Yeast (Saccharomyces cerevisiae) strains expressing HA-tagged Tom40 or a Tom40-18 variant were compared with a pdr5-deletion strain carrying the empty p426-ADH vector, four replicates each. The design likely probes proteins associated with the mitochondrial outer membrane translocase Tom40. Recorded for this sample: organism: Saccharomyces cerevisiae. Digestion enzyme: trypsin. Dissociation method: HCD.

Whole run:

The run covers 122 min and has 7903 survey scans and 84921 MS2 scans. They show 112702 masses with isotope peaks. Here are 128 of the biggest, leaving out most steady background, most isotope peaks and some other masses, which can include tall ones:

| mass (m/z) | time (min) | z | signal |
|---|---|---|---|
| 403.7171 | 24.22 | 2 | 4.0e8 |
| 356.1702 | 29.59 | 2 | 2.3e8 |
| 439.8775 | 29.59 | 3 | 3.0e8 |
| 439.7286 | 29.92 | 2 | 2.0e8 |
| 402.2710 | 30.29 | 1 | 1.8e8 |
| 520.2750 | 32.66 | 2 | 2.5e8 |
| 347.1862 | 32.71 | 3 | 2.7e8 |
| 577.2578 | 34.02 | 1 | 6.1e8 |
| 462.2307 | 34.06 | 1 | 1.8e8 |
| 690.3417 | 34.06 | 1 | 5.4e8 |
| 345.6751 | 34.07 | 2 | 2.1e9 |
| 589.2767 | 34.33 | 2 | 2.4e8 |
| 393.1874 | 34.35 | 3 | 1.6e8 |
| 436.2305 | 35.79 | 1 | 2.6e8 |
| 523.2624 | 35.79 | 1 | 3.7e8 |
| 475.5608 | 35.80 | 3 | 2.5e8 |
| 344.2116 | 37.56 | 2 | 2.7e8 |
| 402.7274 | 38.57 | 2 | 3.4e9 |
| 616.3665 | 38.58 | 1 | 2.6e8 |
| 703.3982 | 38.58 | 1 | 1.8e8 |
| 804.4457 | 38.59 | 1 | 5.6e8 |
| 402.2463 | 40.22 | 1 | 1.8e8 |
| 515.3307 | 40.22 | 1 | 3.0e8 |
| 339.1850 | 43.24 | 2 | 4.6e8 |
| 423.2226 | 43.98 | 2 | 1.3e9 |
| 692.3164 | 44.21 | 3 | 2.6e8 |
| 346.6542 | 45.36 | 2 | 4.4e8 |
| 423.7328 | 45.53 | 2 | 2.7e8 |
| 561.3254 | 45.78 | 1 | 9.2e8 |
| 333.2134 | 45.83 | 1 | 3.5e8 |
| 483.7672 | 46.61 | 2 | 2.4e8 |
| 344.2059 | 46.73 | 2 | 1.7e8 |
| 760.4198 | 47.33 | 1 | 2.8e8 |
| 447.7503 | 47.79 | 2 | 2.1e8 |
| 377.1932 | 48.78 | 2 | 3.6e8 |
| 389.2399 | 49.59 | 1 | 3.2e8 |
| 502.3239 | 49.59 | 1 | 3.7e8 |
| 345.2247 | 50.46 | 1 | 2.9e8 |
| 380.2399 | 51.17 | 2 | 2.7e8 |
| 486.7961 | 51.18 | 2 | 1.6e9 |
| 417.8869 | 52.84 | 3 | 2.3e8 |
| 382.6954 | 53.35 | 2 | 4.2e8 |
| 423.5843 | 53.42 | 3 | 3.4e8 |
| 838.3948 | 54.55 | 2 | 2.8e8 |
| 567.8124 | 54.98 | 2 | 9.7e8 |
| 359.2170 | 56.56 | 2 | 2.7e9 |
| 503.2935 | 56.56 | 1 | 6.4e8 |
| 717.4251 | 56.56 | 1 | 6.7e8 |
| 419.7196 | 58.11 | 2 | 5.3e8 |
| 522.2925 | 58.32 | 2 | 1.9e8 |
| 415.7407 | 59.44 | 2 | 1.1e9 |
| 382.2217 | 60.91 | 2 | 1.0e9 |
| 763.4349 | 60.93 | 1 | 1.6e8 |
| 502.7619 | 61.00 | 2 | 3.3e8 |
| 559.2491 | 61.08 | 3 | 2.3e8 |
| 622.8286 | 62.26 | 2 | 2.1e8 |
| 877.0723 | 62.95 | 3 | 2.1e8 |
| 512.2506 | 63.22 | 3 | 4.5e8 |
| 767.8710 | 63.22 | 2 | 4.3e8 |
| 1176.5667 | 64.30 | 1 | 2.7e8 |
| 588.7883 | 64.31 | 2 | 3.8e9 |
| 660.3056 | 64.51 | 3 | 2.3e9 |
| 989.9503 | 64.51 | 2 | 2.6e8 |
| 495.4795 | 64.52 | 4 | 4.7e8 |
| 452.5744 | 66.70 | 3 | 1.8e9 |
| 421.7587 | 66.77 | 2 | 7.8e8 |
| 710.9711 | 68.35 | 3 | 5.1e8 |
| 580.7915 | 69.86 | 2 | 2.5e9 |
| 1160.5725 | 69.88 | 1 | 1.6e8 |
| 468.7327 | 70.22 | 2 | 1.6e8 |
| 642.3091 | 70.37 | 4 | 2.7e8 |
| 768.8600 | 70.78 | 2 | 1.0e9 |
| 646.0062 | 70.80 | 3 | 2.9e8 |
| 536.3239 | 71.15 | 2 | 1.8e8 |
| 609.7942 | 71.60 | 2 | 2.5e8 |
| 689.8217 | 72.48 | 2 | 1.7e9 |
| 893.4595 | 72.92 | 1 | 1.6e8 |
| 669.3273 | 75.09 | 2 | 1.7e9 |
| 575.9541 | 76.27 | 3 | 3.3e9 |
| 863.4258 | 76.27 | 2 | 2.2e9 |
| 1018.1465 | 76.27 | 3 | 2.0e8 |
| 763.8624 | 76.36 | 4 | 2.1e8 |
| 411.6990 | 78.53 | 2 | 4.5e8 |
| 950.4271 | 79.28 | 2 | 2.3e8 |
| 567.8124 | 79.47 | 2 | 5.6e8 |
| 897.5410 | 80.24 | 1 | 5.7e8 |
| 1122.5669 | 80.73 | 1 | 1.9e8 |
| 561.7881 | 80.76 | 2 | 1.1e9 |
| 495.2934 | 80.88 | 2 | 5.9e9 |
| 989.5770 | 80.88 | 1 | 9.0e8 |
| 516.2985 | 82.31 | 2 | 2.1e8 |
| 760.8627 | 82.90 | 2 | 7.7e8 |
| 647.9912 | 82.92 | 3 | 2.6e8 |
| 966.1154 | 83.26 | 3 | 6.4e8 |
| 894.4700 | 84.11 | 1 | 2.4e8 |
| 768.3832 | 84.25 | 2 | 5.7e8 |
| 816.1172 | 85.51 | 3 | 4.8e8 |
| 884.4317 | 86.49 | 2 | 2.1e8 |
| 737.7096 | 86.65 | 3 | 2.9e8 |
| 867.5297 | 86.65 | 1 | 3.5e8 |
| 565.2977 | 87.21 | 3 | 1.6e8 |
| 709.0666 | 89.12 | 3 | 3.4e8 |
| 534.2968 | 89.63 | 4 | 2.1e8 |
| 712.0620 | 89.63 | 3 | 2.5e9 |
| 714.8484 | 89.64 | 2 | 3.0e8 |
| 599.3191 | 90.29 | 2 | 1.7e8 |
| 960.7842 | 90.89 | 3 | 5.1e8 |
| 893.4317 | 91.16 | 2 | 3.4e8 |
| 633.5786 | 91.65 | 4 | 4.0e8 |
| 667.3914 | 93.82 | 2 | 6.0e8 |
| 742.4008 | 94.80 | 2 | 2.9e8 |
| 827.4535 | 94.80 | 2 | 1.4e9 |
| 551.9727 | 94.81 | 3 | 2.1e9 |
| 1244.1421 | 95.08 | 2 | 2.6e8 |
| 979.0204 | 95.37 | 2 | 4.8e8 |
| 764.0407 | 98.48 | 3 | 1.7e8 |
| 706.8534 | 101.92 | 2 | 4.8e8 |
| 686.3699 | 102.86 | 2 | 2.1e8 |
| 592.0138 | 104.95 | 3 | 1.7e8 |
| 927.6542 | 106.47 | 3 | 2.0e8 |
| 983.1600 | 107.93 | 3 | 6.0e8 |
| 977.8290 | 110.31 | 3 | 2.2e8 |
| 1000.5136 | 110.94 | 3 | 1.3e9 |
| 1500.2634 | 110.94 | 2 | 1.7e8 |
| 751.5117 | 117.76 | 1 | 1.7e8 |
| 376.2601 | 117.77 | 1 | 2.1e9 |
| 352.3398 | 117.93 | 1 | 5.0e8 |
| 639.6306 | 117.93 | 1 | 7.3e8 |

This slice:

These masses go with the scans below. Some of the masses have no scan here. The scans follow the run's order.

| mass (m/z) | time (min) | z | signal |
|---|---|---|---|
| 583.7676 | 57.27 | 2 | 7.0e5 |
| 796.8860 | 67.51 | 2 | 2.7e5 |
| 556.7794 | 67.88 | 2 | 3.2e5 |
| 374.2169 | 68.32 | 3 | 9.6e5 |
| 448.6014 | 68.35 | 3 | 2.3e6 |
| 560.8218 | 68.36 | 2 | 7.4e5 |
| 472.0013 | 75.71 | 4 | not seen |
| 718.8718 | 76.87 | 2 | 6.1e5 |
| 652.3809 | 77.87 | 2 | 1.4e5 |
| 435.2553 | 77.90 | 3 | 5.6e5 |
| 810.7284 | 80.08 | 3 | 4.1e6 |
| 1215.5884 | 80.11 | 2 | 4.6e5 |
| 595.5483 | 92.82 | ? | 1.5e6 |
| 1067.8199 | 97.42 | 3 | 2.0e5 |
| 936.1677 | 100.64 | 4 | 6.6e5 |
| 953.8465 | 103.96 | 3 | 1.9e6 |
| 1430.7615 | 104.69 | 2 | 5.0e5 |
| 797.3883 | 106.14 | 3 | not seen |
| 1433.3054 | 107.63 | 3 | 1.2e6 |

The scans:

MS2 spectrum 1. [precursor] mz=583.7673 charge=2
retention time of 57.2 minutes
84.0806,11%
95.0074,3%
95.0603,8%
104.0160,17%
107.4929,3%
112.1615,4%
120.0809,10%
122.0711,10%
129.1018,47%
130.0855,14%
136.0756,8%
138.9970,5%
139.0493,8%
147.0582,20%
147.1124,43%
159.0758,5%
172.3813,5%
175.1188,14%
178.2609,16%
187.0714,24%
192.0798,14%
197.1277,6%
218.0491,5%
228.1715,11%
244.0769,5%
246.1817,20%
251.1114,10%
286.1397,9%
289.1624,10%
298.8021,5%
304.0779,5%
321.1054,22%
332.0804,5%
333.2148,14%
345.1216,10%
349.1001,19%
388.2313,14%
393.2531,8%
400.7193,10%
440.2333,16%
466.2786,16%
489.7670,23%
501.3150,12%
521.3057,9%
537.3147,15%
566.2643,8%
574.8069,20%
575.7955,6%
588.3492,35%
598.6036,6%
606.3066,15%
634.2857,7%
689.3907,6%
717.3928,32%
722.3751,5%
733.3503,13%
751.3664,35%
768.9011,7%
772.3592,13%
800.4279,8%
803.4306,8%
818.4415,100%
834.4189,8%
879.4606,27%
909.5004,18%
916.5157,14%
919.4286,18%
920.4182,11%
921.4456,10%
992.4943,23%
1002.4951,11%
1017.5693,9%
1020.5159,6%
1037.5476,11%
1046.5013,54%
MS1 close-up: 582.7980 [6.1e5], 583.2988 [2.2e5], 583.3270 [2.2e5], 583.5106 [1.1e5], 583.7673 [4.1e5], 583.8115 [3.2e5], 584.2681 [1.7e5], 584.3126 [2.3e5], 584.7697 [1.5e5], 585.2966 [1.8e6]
Candidate peptides: {"C[+71.0371]C[+71.0371]TESLVNR": 0.90}
Fragment ions:
175.1188 y1
289.1624 y2
388.2313 y3
501.3150 y4
588.3492 y5
717.3928 y6
818.4415 y7
992.4943 y8
349.1001 b2
800.4279 y7-18
400.7193 y7-18^2
147.0582 a1
321.1054 a2

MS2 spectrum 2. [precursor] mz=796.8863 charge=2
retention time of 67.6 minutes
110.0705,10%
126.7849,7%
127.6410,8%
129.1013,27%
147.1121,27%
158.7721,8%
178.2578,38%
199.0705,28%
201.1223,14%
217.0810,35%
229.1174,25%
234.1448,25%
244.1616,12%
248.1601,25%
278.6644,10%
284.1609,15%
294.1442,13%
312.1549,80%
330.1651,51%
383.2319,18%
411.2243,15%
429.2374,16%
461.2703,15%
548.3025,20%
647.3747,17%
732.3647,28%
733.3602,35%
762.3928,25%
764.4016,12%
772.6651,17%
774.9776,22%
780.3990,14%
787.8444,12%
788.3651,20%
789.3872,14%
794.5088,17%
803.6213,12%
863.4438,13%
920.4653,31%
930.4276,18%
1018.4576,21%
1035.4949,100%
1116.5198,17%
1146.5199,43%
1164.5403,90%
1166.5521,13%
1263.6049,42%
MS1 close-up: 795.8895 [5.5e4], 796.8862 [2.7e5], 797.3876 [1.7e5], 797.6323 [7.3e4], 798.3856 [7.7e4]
Candidate peptides: {"ESIVEN(deam)GTDVSNVTK": 0.99}
Fragment ions:
147.1121 y1
248.1601 y2
461.2703 y4
548.3025 y5
647.3747 y6
762.3928 y7
863.4438 y8
920.4653 y9
1035.4949 y10
1164.5403 y11
1263.6049 y12
732.3647 y14^2
217.0810 b2
330.1651 b3
429.2374 b4
129.1013 y1-18
1018.4576 y10-17
1146.5199 y11-18
199.0705 b2-18
312.1549 b3-18
411.2243 b4-18
788.3651 parent-17^2
201.1223 internal SI
229.1174 internal VE

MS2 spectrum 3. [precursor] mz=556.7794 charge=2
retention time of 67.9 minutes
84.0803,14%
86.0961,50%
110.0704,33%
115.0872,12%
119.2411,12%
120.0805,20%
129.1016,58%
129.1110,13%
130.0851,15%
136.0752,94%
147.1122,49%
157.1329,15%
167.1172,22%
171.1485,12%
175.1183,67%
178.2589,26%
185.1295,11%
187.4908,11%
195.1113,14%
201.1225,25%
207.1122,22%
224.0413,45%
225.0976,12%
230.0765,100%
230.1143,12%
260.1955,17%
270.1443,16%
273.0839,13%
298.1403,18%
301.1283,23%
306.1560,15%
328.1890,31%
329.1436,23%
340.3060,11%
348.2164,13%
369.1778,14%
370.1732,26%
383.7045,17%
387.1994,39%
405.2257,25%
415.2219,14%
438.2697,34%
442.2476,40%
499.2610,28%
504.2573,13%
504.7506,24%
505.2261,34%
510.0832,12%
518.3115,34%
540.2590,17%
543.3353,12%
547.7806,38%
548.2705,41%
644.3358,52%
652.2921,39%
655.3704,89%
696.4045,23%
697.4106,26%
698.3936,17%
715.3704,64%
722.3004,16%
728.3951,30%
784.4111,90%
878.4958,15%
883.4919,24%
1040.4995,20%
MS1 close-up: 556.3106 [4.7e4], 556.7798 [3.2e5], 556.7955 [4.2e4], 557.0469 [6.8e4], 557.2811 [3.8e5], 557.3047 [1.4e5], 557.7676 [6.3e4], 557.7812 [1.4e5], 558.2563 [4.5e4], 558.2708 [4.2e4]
Candidate peptides: {"DNVEHLVMR": 0.99}
Fragment ions:
175.1183 y1
306.1560 y2
405.2257 y3
518.3115 y4
655.3704 y5
328.1890 y5^2
784.4111 y6
883.4919 y7
442.2476 y7^2
499.2610 y8^2
230.0765 b2
329.1436 b3
383.7045 y6-18^2
547.7806 parent-18^2
548.2705 parent-17^2
86.0961 imm(L/I)
110.0704 imm(H)

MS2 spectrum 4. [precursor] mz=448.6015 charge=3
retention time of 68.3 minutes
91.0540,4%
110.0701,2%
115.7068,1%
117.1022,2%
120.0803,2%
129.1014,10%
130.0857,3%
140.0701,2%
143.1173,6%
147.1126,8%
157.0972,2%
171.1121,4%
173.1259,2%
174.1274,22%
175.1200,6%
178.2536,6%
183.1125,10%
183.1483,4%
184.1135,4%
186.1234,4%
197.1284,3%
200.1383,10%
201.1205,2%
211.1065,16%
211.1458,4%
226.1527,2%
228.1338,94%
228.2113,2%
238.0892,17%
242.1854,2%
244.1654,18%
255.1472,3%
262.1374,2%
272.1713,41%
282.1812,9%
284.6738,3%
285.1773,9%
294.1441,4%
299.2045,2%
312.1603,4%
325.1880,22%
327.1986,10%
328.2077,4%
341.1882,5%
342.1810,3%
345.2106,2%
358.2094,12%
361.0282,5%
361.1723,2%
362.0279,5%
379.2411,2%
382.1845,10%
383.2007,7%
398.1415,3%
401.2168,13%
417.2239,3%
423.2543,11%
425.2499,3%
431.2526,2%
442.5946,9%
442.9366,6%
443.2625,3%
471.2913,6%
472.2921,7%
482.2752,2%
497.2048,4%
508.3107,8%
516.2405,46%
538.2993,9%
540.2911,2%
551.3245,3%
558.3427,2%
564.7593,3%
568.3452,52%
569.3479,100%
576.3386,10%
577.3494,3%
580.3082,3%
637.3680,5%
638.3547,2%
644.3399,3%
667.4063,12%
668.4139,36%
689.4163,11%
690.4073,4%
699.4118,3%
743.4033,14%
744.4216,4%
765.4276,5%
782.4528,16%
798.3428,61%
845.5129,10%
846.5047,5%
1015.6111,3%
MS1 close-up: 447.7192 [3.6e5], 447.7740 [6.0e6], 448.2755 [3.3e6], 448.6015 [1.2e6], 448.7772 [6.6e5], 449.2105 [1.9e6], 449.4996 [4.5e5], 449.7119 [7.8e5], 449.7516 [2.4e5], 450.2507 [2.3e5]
Candidate peptides: {"QTVAVGVIKSVDK": 0.80, "QVTAVGVIKSVDK": 0.10}
Fragment ions for the first candidate:
147.1126 y1
262.1374 y2
576.3386 y5
689.4163 y6
345.2106 y6^2
845.5129 y8
423.2543 y8^2
1015.6111 y10
508.3107 y10^2
129.1014 y1-18
130.0857 y1-17
312.1603 b3-17
538.2993 b6-18
637.3680 b7-18
638.3547 b7-17
442.5946 parent-18^3

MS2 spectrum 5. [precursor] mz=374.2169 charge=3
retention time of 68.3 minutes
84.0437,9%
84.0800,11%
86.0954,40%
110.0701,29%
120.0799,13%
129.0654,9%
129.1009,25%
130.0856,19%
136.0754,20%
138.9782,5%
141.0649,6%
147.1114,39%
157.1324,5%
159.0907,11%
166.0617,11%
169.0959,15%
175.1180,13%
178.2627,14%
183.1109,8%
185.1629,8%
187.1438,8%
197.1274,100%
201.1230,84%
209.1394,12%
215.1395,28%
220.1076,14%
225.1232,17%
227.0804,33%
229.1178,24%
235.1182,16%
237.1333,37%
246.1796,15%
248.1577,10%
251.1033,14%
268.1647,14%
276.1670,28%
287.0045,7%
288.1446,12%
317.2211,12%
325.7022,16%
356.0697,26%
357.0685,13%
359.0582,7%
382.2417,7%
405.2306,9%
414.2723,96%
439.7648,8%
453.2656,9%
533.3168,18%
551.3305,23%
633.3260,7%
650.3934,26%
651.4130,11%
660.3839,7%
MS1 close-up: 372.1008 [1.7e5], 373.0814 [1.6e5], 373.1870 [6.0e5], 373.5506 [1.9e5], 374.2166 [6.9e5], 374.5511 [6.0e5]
Candidate peptides: {"ELDIVHPAVK": 0.99}
Fragment ions:
147.1114 y1
246.1796 y2
317.2211 y3
414.2723 y4
551.3305 y5
276.1670 y5^2
650.3934 y6
325.7022 y6^2
382.2417 y7^2
439.7648 y8^2
129.1009 y1-18
130.0856 y1-17
225.1232 b2-18
215.1395 a2
268.1647 internal PAV
84.0437 imm(E-18)
84.0800 imm(K-17)
86.0954 imm(L/I)
110.0701 imm(H)

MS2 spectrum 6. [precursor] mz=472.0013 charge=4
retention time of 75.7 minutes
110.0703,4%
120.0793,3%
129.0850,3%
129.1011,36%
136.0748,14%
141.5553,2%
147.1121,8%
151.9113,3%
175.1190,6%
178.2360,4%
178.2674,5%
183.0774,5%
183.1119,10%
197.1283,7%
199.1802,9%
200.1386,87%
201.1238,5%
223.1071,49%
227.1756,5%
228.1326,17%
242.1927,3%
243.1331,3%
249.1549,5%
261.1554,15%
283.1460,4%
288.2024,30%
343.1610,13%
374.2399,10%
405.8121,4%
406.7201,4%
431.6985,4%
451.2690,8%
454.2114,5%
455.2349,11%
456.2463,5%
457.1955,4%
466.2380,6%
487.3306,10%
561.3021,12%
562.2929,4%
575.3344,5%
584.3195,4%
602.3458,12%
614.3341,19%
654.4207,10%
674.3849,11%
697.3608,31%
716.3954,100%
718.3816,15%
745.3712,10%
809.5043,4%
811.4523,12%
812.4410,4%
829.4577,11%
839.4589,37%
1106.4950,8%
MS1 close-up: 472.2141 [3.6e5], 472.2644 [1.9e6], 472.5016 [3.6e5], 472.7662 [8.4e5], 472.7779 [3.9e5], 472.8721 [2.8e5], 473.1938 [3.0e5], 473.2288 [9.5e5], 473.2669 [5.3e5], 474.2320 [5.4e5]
Candidate peptides: {"SYLKPEENLHLGTDLR": 0.90}
Fragment ions:
175.1190 y1
288.2024 y2
561.3021 y5
674.3849 y6
811.4523 y7
584.3195 y10^2
697.3608 y12^2
718.3816 b6
223.1071 a2
110.0703 imm(H)
136.0748 imm(Y)

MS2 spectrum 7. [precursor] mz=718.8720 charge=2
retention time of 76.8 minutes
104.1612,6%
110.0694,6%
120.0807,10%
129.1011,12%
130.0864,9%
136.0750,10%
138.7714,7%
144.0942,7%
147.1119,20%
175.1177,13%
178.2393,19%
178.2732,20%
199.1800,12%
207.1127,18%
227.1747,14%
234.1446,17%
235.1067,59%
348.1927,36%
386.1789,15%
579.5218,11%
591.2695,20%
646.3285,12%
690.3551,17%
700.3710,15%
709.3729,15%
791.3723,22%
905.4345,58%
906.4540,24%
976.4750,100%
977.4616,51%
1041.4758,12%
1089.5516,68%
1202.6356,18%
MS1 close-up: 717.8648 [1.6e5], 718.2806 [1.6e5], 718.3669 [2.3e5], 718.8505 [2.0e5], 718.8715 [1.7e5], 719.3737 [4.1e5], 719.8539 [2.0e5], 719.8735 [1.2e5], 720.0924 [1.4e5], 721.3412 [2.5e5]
Candidate peptides: {"YAIIANTVEETGR": 0.99}
Fragment ions:
175.1177 y1
591.2695 y5
690.3551 y6
905.4345 y8
976.4750 y9
1089.5516 y10
1202.6356 y11
235.1067 b2
348.1927 b3
207.1127 a2
199.1800 internal II-28
227.1747 internal II
136.0750 imm(Y)

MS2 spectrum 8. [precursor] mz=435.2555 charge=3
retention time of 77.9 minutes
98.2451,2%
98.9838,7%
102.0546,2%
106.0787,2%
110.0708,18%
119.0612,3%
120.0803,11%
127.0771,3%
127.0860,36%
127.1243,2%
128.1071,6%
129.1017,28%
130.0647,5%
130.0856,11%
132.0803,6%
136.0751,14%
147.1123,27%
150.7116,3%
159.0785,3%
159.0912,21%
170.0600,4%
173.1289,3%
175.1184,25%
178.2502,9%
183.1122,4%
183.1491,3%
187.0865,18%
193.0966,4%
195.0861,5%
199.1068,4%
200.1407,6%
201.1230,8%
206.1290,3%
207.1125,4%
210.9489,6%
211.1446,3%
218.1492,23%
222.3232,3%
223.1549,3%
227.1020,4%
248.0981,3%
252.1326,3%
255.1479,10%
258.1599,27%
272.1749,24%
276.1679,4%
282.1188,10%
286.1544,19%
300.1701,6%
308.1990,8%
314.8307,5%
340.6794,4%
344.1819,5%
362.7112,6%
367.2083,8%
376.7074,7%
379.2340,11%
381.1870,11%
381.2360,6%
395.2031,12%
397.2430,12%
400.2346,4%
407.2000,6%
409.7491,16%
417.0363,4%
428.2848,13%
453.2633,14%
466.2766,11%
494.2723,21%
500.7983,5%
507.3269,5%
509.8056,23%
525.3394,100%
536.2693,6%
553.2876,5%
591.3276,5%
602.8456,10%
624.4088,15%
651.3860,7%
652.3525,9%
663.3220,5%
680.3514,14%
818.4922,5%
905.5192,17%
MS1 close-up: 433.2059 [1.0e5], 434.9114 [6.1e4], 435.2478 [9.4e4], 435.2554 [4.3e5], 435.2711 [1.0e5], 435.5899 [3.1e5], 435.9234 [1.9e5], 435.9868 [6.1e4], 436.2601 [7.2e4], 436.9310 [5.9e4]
Candidate peptides: {"VWLSGHVPPIAK": 0.99}
Fragment ions:
147.1123 y1
218.1492 y2
428.2848 y4
525.3394 y5
624.4088 y6
381.2360 y7^2
818.4922 y8
409.7491 y8^2
905.5192 y9
453.2633 y9^2
509.8056 y10^2
602.8456 y11^2
286.1544 b2
680.3514 b6
340.6794 b6^2
129.1017 y1-18
130.0856 y1-17
200.1407 y2-18
201.1230 y2-17
500.7983 y10-18^2
258.1599 a2
652.3525 a6
183.1491 internal PI-28
195.0861 internal GH
211.1446 internal PI
272.1749 internal WL-28
282.1188 internal SGH
300.1701 internal WL
308.1990 internal PPI
379.2340 internal PPIA
381.1870 internal SGHV
395.2031 internal LSGH
110.0708 imm(H)
159.0912 imm(W)

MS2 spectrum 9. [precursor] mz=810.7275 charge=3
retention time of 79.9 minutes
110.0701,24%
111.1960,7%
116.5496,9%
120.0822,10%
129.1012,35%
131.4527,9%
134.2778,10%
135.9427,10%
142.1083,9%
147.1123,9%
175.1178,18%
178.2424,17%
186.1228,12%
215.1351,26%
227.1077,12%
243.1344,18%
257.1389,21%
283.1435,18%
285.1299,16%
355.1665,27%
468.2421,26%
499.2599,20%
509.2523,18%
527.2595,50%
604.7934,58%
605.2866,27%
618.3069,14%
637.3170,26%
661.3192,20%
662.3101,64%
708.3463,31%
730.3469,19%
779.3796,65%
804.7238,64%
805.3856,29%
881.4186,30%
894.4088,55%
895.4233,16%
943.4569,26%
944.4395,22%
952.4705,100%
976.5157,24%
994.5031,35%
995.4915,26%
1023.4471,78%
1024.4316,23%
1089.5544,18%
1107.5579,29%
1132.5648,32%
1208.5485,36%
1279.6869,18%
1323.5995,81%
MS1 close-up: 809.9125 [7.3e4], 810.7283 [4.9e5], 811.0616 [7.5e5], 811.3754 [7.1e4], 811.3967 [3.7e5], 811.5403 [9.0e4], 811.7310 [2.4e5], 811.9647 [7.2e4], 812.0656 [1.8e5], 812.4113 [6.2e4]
Candidate peptides: {"ELFHPEQLIN(deam)GKEDAANNYAR": 0.40}
Fragment ions:
175.1178 y1
637.3170 y5
708.3463 y6
779.3796 y7
894.4088 y8
1023.4471 y9
1208.5485 y11
604.7934 y11^2
1323.5995 y12
662.3101 y12^2
952.4705 y17^2
243.1344 b2
527.2595 b4
881.4186 b7
994.5031 b8
895.4233 y16-17^2
943.4569 y17-18^2
509.2523 b4-18
1089.5544 b9-18
215.1351 a2
804.7238 parent-18^3
186.1228 internal GK
110.0701 imm(H)
120.0822 imm(F)

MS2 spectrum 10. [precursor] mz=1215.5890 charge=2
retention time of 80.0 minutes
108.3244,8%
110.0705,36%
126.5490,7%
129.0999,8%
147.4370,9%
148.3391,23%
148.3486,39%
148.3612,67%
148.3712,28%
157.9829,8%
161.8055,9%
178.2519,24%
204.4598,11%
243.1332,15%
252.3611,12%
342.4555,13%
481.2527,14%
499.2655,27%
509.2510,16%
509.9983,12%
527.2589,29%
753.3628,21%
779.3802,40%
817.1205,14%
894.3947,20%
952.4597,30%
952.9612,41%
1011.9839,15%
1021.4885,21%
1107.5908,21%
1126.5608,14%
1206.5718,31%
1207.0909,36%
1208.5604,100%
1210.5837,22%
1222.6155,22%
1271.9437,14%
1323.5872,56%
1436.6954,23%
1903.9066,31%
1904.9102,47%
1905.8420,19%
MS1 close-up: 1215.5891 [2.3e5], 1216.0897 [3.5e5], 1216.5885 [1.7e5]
Candidate peptides: {"ELFHPEQLIN(deam)GKEDAANNYAR": 0.90}
Fragment ions:
779.3802 y7
894.3947 y8
1208.5604 y11
1323.5872 y12
1436.6954 y13
1903.9066 y17
952.4597 y17^2
243.1332 b2
527.2589 b4
753.3628 b6
1107.5908 b9
1222.6155 b10
1011.9839 y18-18^2
509.2510 b4-18
499.2655 a4
1206.5718 parent-18^2
1207.0909 parent-17^2
110.0705 imm(H)
952.9612 y17^2 iso1
1904.9102 y17 iso1

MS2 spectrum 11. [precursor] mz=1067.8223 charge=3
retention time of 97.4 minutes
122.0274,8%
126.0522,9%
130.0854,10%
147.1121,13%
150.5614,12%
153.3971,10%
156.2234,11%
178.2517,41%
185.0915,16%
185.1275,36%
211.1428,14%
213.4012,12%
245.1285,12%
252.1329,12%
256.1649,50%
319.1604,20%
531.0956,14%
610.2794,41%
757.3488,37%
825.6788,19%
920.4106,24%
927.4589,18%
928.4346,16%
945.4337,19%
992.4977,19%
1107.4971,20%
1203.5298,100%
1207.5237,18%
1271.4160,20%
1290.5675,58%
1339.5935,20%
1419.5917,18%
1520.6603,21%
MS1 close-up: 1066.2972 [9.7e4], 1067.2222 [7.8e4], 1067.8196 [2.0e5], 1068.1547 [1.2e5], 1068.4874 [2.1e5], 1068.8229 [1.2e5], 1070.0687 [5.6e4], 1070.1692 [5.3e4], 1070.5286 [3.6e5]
Candidate peptides: {"ALALGSSTVM(ox)M(ox)GGMLAGTTESPGEYFYQDGK": 0.35, "ALALGSSTVM(ox)MGGM(ox)LAGTTESPGEYFYQDGK": 0.30, "ALALGSSTVMM(ox)GGM(ox)LAGTTESPGEYFYQDGK": 0.25}
Fragment ions for the first candidate:
147.1121 y1
319.1604 y3
610.2794 y5
757.3488 y6
920.4106 y7
1203.5298 y10
1290.5675 y11
1419.5917 y12
1520.6603 y13
185.1275 b2
256.1649 b3
1339.5935 b14
130.0854 y1-17
185.0915 internal SP
245.1285 internal ML

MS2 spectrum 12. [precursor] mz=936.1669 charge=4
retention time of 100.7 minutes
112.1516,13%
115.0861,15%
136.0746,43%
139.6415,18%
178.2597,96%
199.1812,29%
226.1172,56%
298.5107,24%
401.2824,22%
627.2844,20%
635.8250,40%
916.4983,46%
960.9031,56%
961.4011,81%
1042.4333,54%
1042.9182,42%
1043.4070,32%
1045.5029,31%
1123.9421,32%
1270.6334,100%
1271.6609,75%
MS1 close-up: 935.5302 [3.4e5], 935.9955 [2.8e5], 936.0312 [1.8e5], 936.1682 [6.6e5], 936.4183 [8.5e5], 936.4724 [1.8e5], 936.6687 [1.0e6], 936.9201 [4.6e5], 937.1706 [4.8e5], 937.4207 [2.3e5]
Candidate peptides: {"LIESIENDEHHEDEDDYYPQPQEWEAELLR": 0.60}
Fragment ions:
401.2824 y3
916.4983 y7
1270.6334 y10
635.8250 y10^2
960.9031 b16^2
1042.4333 b17^2
1123.9421 b18^2
199.1812 a2
226.1172 internal PQ
136.0746 imm(Y)
961.4011 b16^2 iso1

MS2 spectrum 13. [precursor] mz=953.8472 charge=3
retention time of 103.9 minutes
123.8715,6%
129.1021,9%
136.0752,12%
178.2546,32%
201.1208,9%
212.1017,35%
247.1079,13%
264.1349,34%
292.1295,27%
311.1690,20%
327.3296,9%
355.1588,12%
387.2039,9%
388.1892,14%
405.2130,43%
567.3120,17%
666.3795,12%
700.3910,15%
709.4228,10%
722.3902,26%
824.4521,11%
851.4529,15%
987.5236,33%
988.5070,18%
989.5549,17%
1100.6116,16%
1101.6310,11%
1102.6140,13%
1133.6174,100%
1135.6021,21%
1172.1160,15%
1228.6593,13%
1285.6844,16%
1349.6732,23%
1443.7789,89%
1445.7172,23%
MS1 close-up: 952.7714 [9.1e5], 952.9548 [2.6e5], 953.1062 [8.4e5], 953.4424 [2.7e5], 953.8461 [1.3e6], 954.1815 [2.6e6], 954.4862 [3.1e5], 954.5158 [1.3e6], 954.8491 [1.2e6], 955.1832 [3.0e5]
Candidate peptides: {"QYLITQNGSIQGLPNVPQELKDLYK": 0.60}
Fragment ions:
666.3795 y5
1133.6174 y9
567.3120 y9^2
1443.7789 y12
722.3902 y12^2
292.1295 b2
405.2130 b3
129.1021 y1-18
387.2039 b3-18
388.1892 b3-17
264.1349 a2
201.1208 internal SI
212.1017 internal PN
311.1690 internal PNV
355.1588 internal PQE
136.0752 imm(Y)

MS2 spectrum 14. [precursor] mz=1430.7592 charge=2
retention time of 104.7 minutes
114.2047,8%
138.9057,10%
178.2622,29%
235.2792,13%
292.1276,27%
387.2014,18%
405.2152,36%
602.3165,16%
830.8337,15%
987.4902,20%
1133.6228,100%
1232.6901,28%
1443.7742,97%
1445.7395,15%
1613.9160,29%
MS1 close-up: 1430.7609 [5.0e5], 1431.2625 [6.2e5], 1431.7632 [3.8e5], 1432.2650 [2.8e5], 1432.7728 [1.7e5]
Candidate peptides: {"QYLITQN(deam)GSIQGLPNVPQELKDLYK": 0.70, "QYLITQNGSIQ(deam)GLPNVPQELKDLYK": 0.10}
Fragment ions for the first candidate:
1133.6228 y9
1232.6901 y10
1443.7742 y12
1613.9160 y14
292.1276 b2
405.2152 b3
387.2014 b3-18
602.3165 b5-17

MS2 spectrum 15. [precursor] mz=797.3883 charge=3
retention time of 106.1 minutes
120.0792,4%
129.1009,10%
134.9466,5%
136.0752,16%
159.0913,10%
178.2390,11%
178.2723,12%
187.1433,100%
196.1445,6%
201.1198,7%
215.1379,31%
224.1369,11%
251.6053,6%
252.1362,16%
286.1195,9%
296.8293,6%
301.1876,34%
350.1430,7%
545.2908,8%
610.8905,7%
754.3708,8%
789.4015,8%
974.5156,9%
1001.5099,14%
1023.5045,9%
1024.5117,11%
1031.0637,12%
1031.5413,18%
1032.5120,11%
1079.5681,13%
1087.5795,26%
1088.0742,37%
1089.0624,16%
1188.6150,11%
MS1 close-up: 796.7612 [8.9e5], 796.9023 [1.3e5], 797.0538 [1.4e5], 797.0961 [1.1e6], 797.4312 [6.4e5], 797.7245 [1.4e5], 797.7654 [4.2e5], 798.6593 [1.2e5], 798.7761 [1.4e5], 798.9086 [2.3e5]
Candidate peptides: no peptide assigned

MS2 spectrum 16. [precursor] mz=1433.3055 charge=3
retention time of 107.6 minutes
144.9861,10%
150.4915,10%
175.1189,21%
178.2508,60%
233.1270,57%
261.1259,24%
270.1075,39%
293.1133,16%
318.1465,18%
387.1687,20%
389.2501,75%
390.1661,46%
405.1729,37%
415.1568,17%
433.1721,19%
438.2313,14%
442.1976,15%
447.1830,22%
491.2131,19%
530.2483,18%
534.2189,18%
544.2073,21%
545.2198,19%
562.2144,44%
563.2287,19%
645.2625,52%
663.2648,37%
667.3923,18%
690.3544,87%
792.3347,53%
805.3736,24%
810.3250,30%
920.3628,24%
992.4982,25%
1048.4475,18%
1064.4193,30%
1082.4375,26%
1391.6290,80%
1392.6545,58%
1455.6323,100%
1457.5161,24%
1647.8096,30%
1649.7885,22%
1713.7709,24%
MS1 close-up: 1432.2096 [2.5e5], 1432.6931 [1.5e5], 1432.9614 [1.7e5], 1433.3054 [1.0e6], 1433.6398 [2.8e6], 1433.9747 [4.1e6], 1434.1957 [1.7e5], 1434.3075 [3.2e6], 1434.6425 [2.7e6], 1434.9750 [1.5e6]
Candidate peptides: {"DGPYETFQGSPASQGILQFDM(ox)WDQKPYGM(ox)WDWDTLR": 0.90}
Fragment ions:
175.1189 y1
389.2501 y3
690.3544 y5
805.3736 y6
1455.6323 y11
270.1075 b3
433.1721 b4
562.2144 b5
663.2648 b6
810.3250 b7
1082.4375 b10
1391.6290 y11-64
415.1568 b4-18
544.2073 b5-18
920.3628 b8-18
1064.4193 b10-18
405.1729 a4
534.2189 a5
293.1133 internal YE
318.1465 internal GPY
390.1661 internal PYE
447.1830 internal GPYE
491.2131 internal PYET

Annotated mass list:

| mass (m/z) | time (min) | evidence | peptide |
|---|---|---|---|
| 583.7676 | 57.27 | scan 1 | C[+71.0371]C[+71.0371]TESLVNR |
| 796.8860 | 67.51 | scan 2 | ESIVEN(deam)GTDVSNVTK |
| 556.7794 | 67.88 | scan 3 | DNVEHLVMR |
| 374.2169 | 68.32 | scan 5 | ELDIVHPAVK |
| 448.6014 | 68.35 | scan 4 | QTVAVGVIKSVDK (uncertain) |
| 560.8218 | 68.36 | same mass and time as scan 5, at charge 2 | ELDIVHPAVK |
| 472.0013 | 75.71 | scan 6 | SYLKPEENLHLGTDLR |
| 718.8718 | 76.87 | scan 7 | YAIIANTVEETGR |
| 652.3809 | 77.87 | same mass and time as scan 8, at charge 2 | VWLSGHVPPIAK |
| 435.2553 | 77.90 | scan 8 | VWLSGHVPPIAK |
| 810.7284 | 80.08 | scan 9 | ELFHPEQLIN(deam)GKEDAANNYAR (only a guess) |
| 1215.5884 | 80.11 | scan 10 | ELFHPEQLIN(deam)GKEDAANNYAR |
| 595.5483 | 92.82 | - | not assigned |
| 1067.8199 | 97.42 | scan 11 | ALALGSSTVM(ox)M(ox)GGMLAGTTESPGEYFYQDGK (site uncertain) |
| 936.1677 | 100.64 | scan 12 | LIESIENDEHHEDEDDYYPQPQEWEAELLR (uncertain) |
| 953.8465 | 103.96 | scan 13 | QYLITQNGSIQGLPNVPQELKDLYK (uncertain) |
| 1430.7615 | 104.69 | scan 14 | QYLITQN(deam)GSIQGLPNVPQELKDLYK (uncertain) |
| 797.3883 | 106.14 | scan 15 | not assigned |
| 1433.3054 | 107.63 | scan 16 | DGPYETFQGSPASQGILQFDM(ox)WDQKPYGM(ox)WDWDTLR |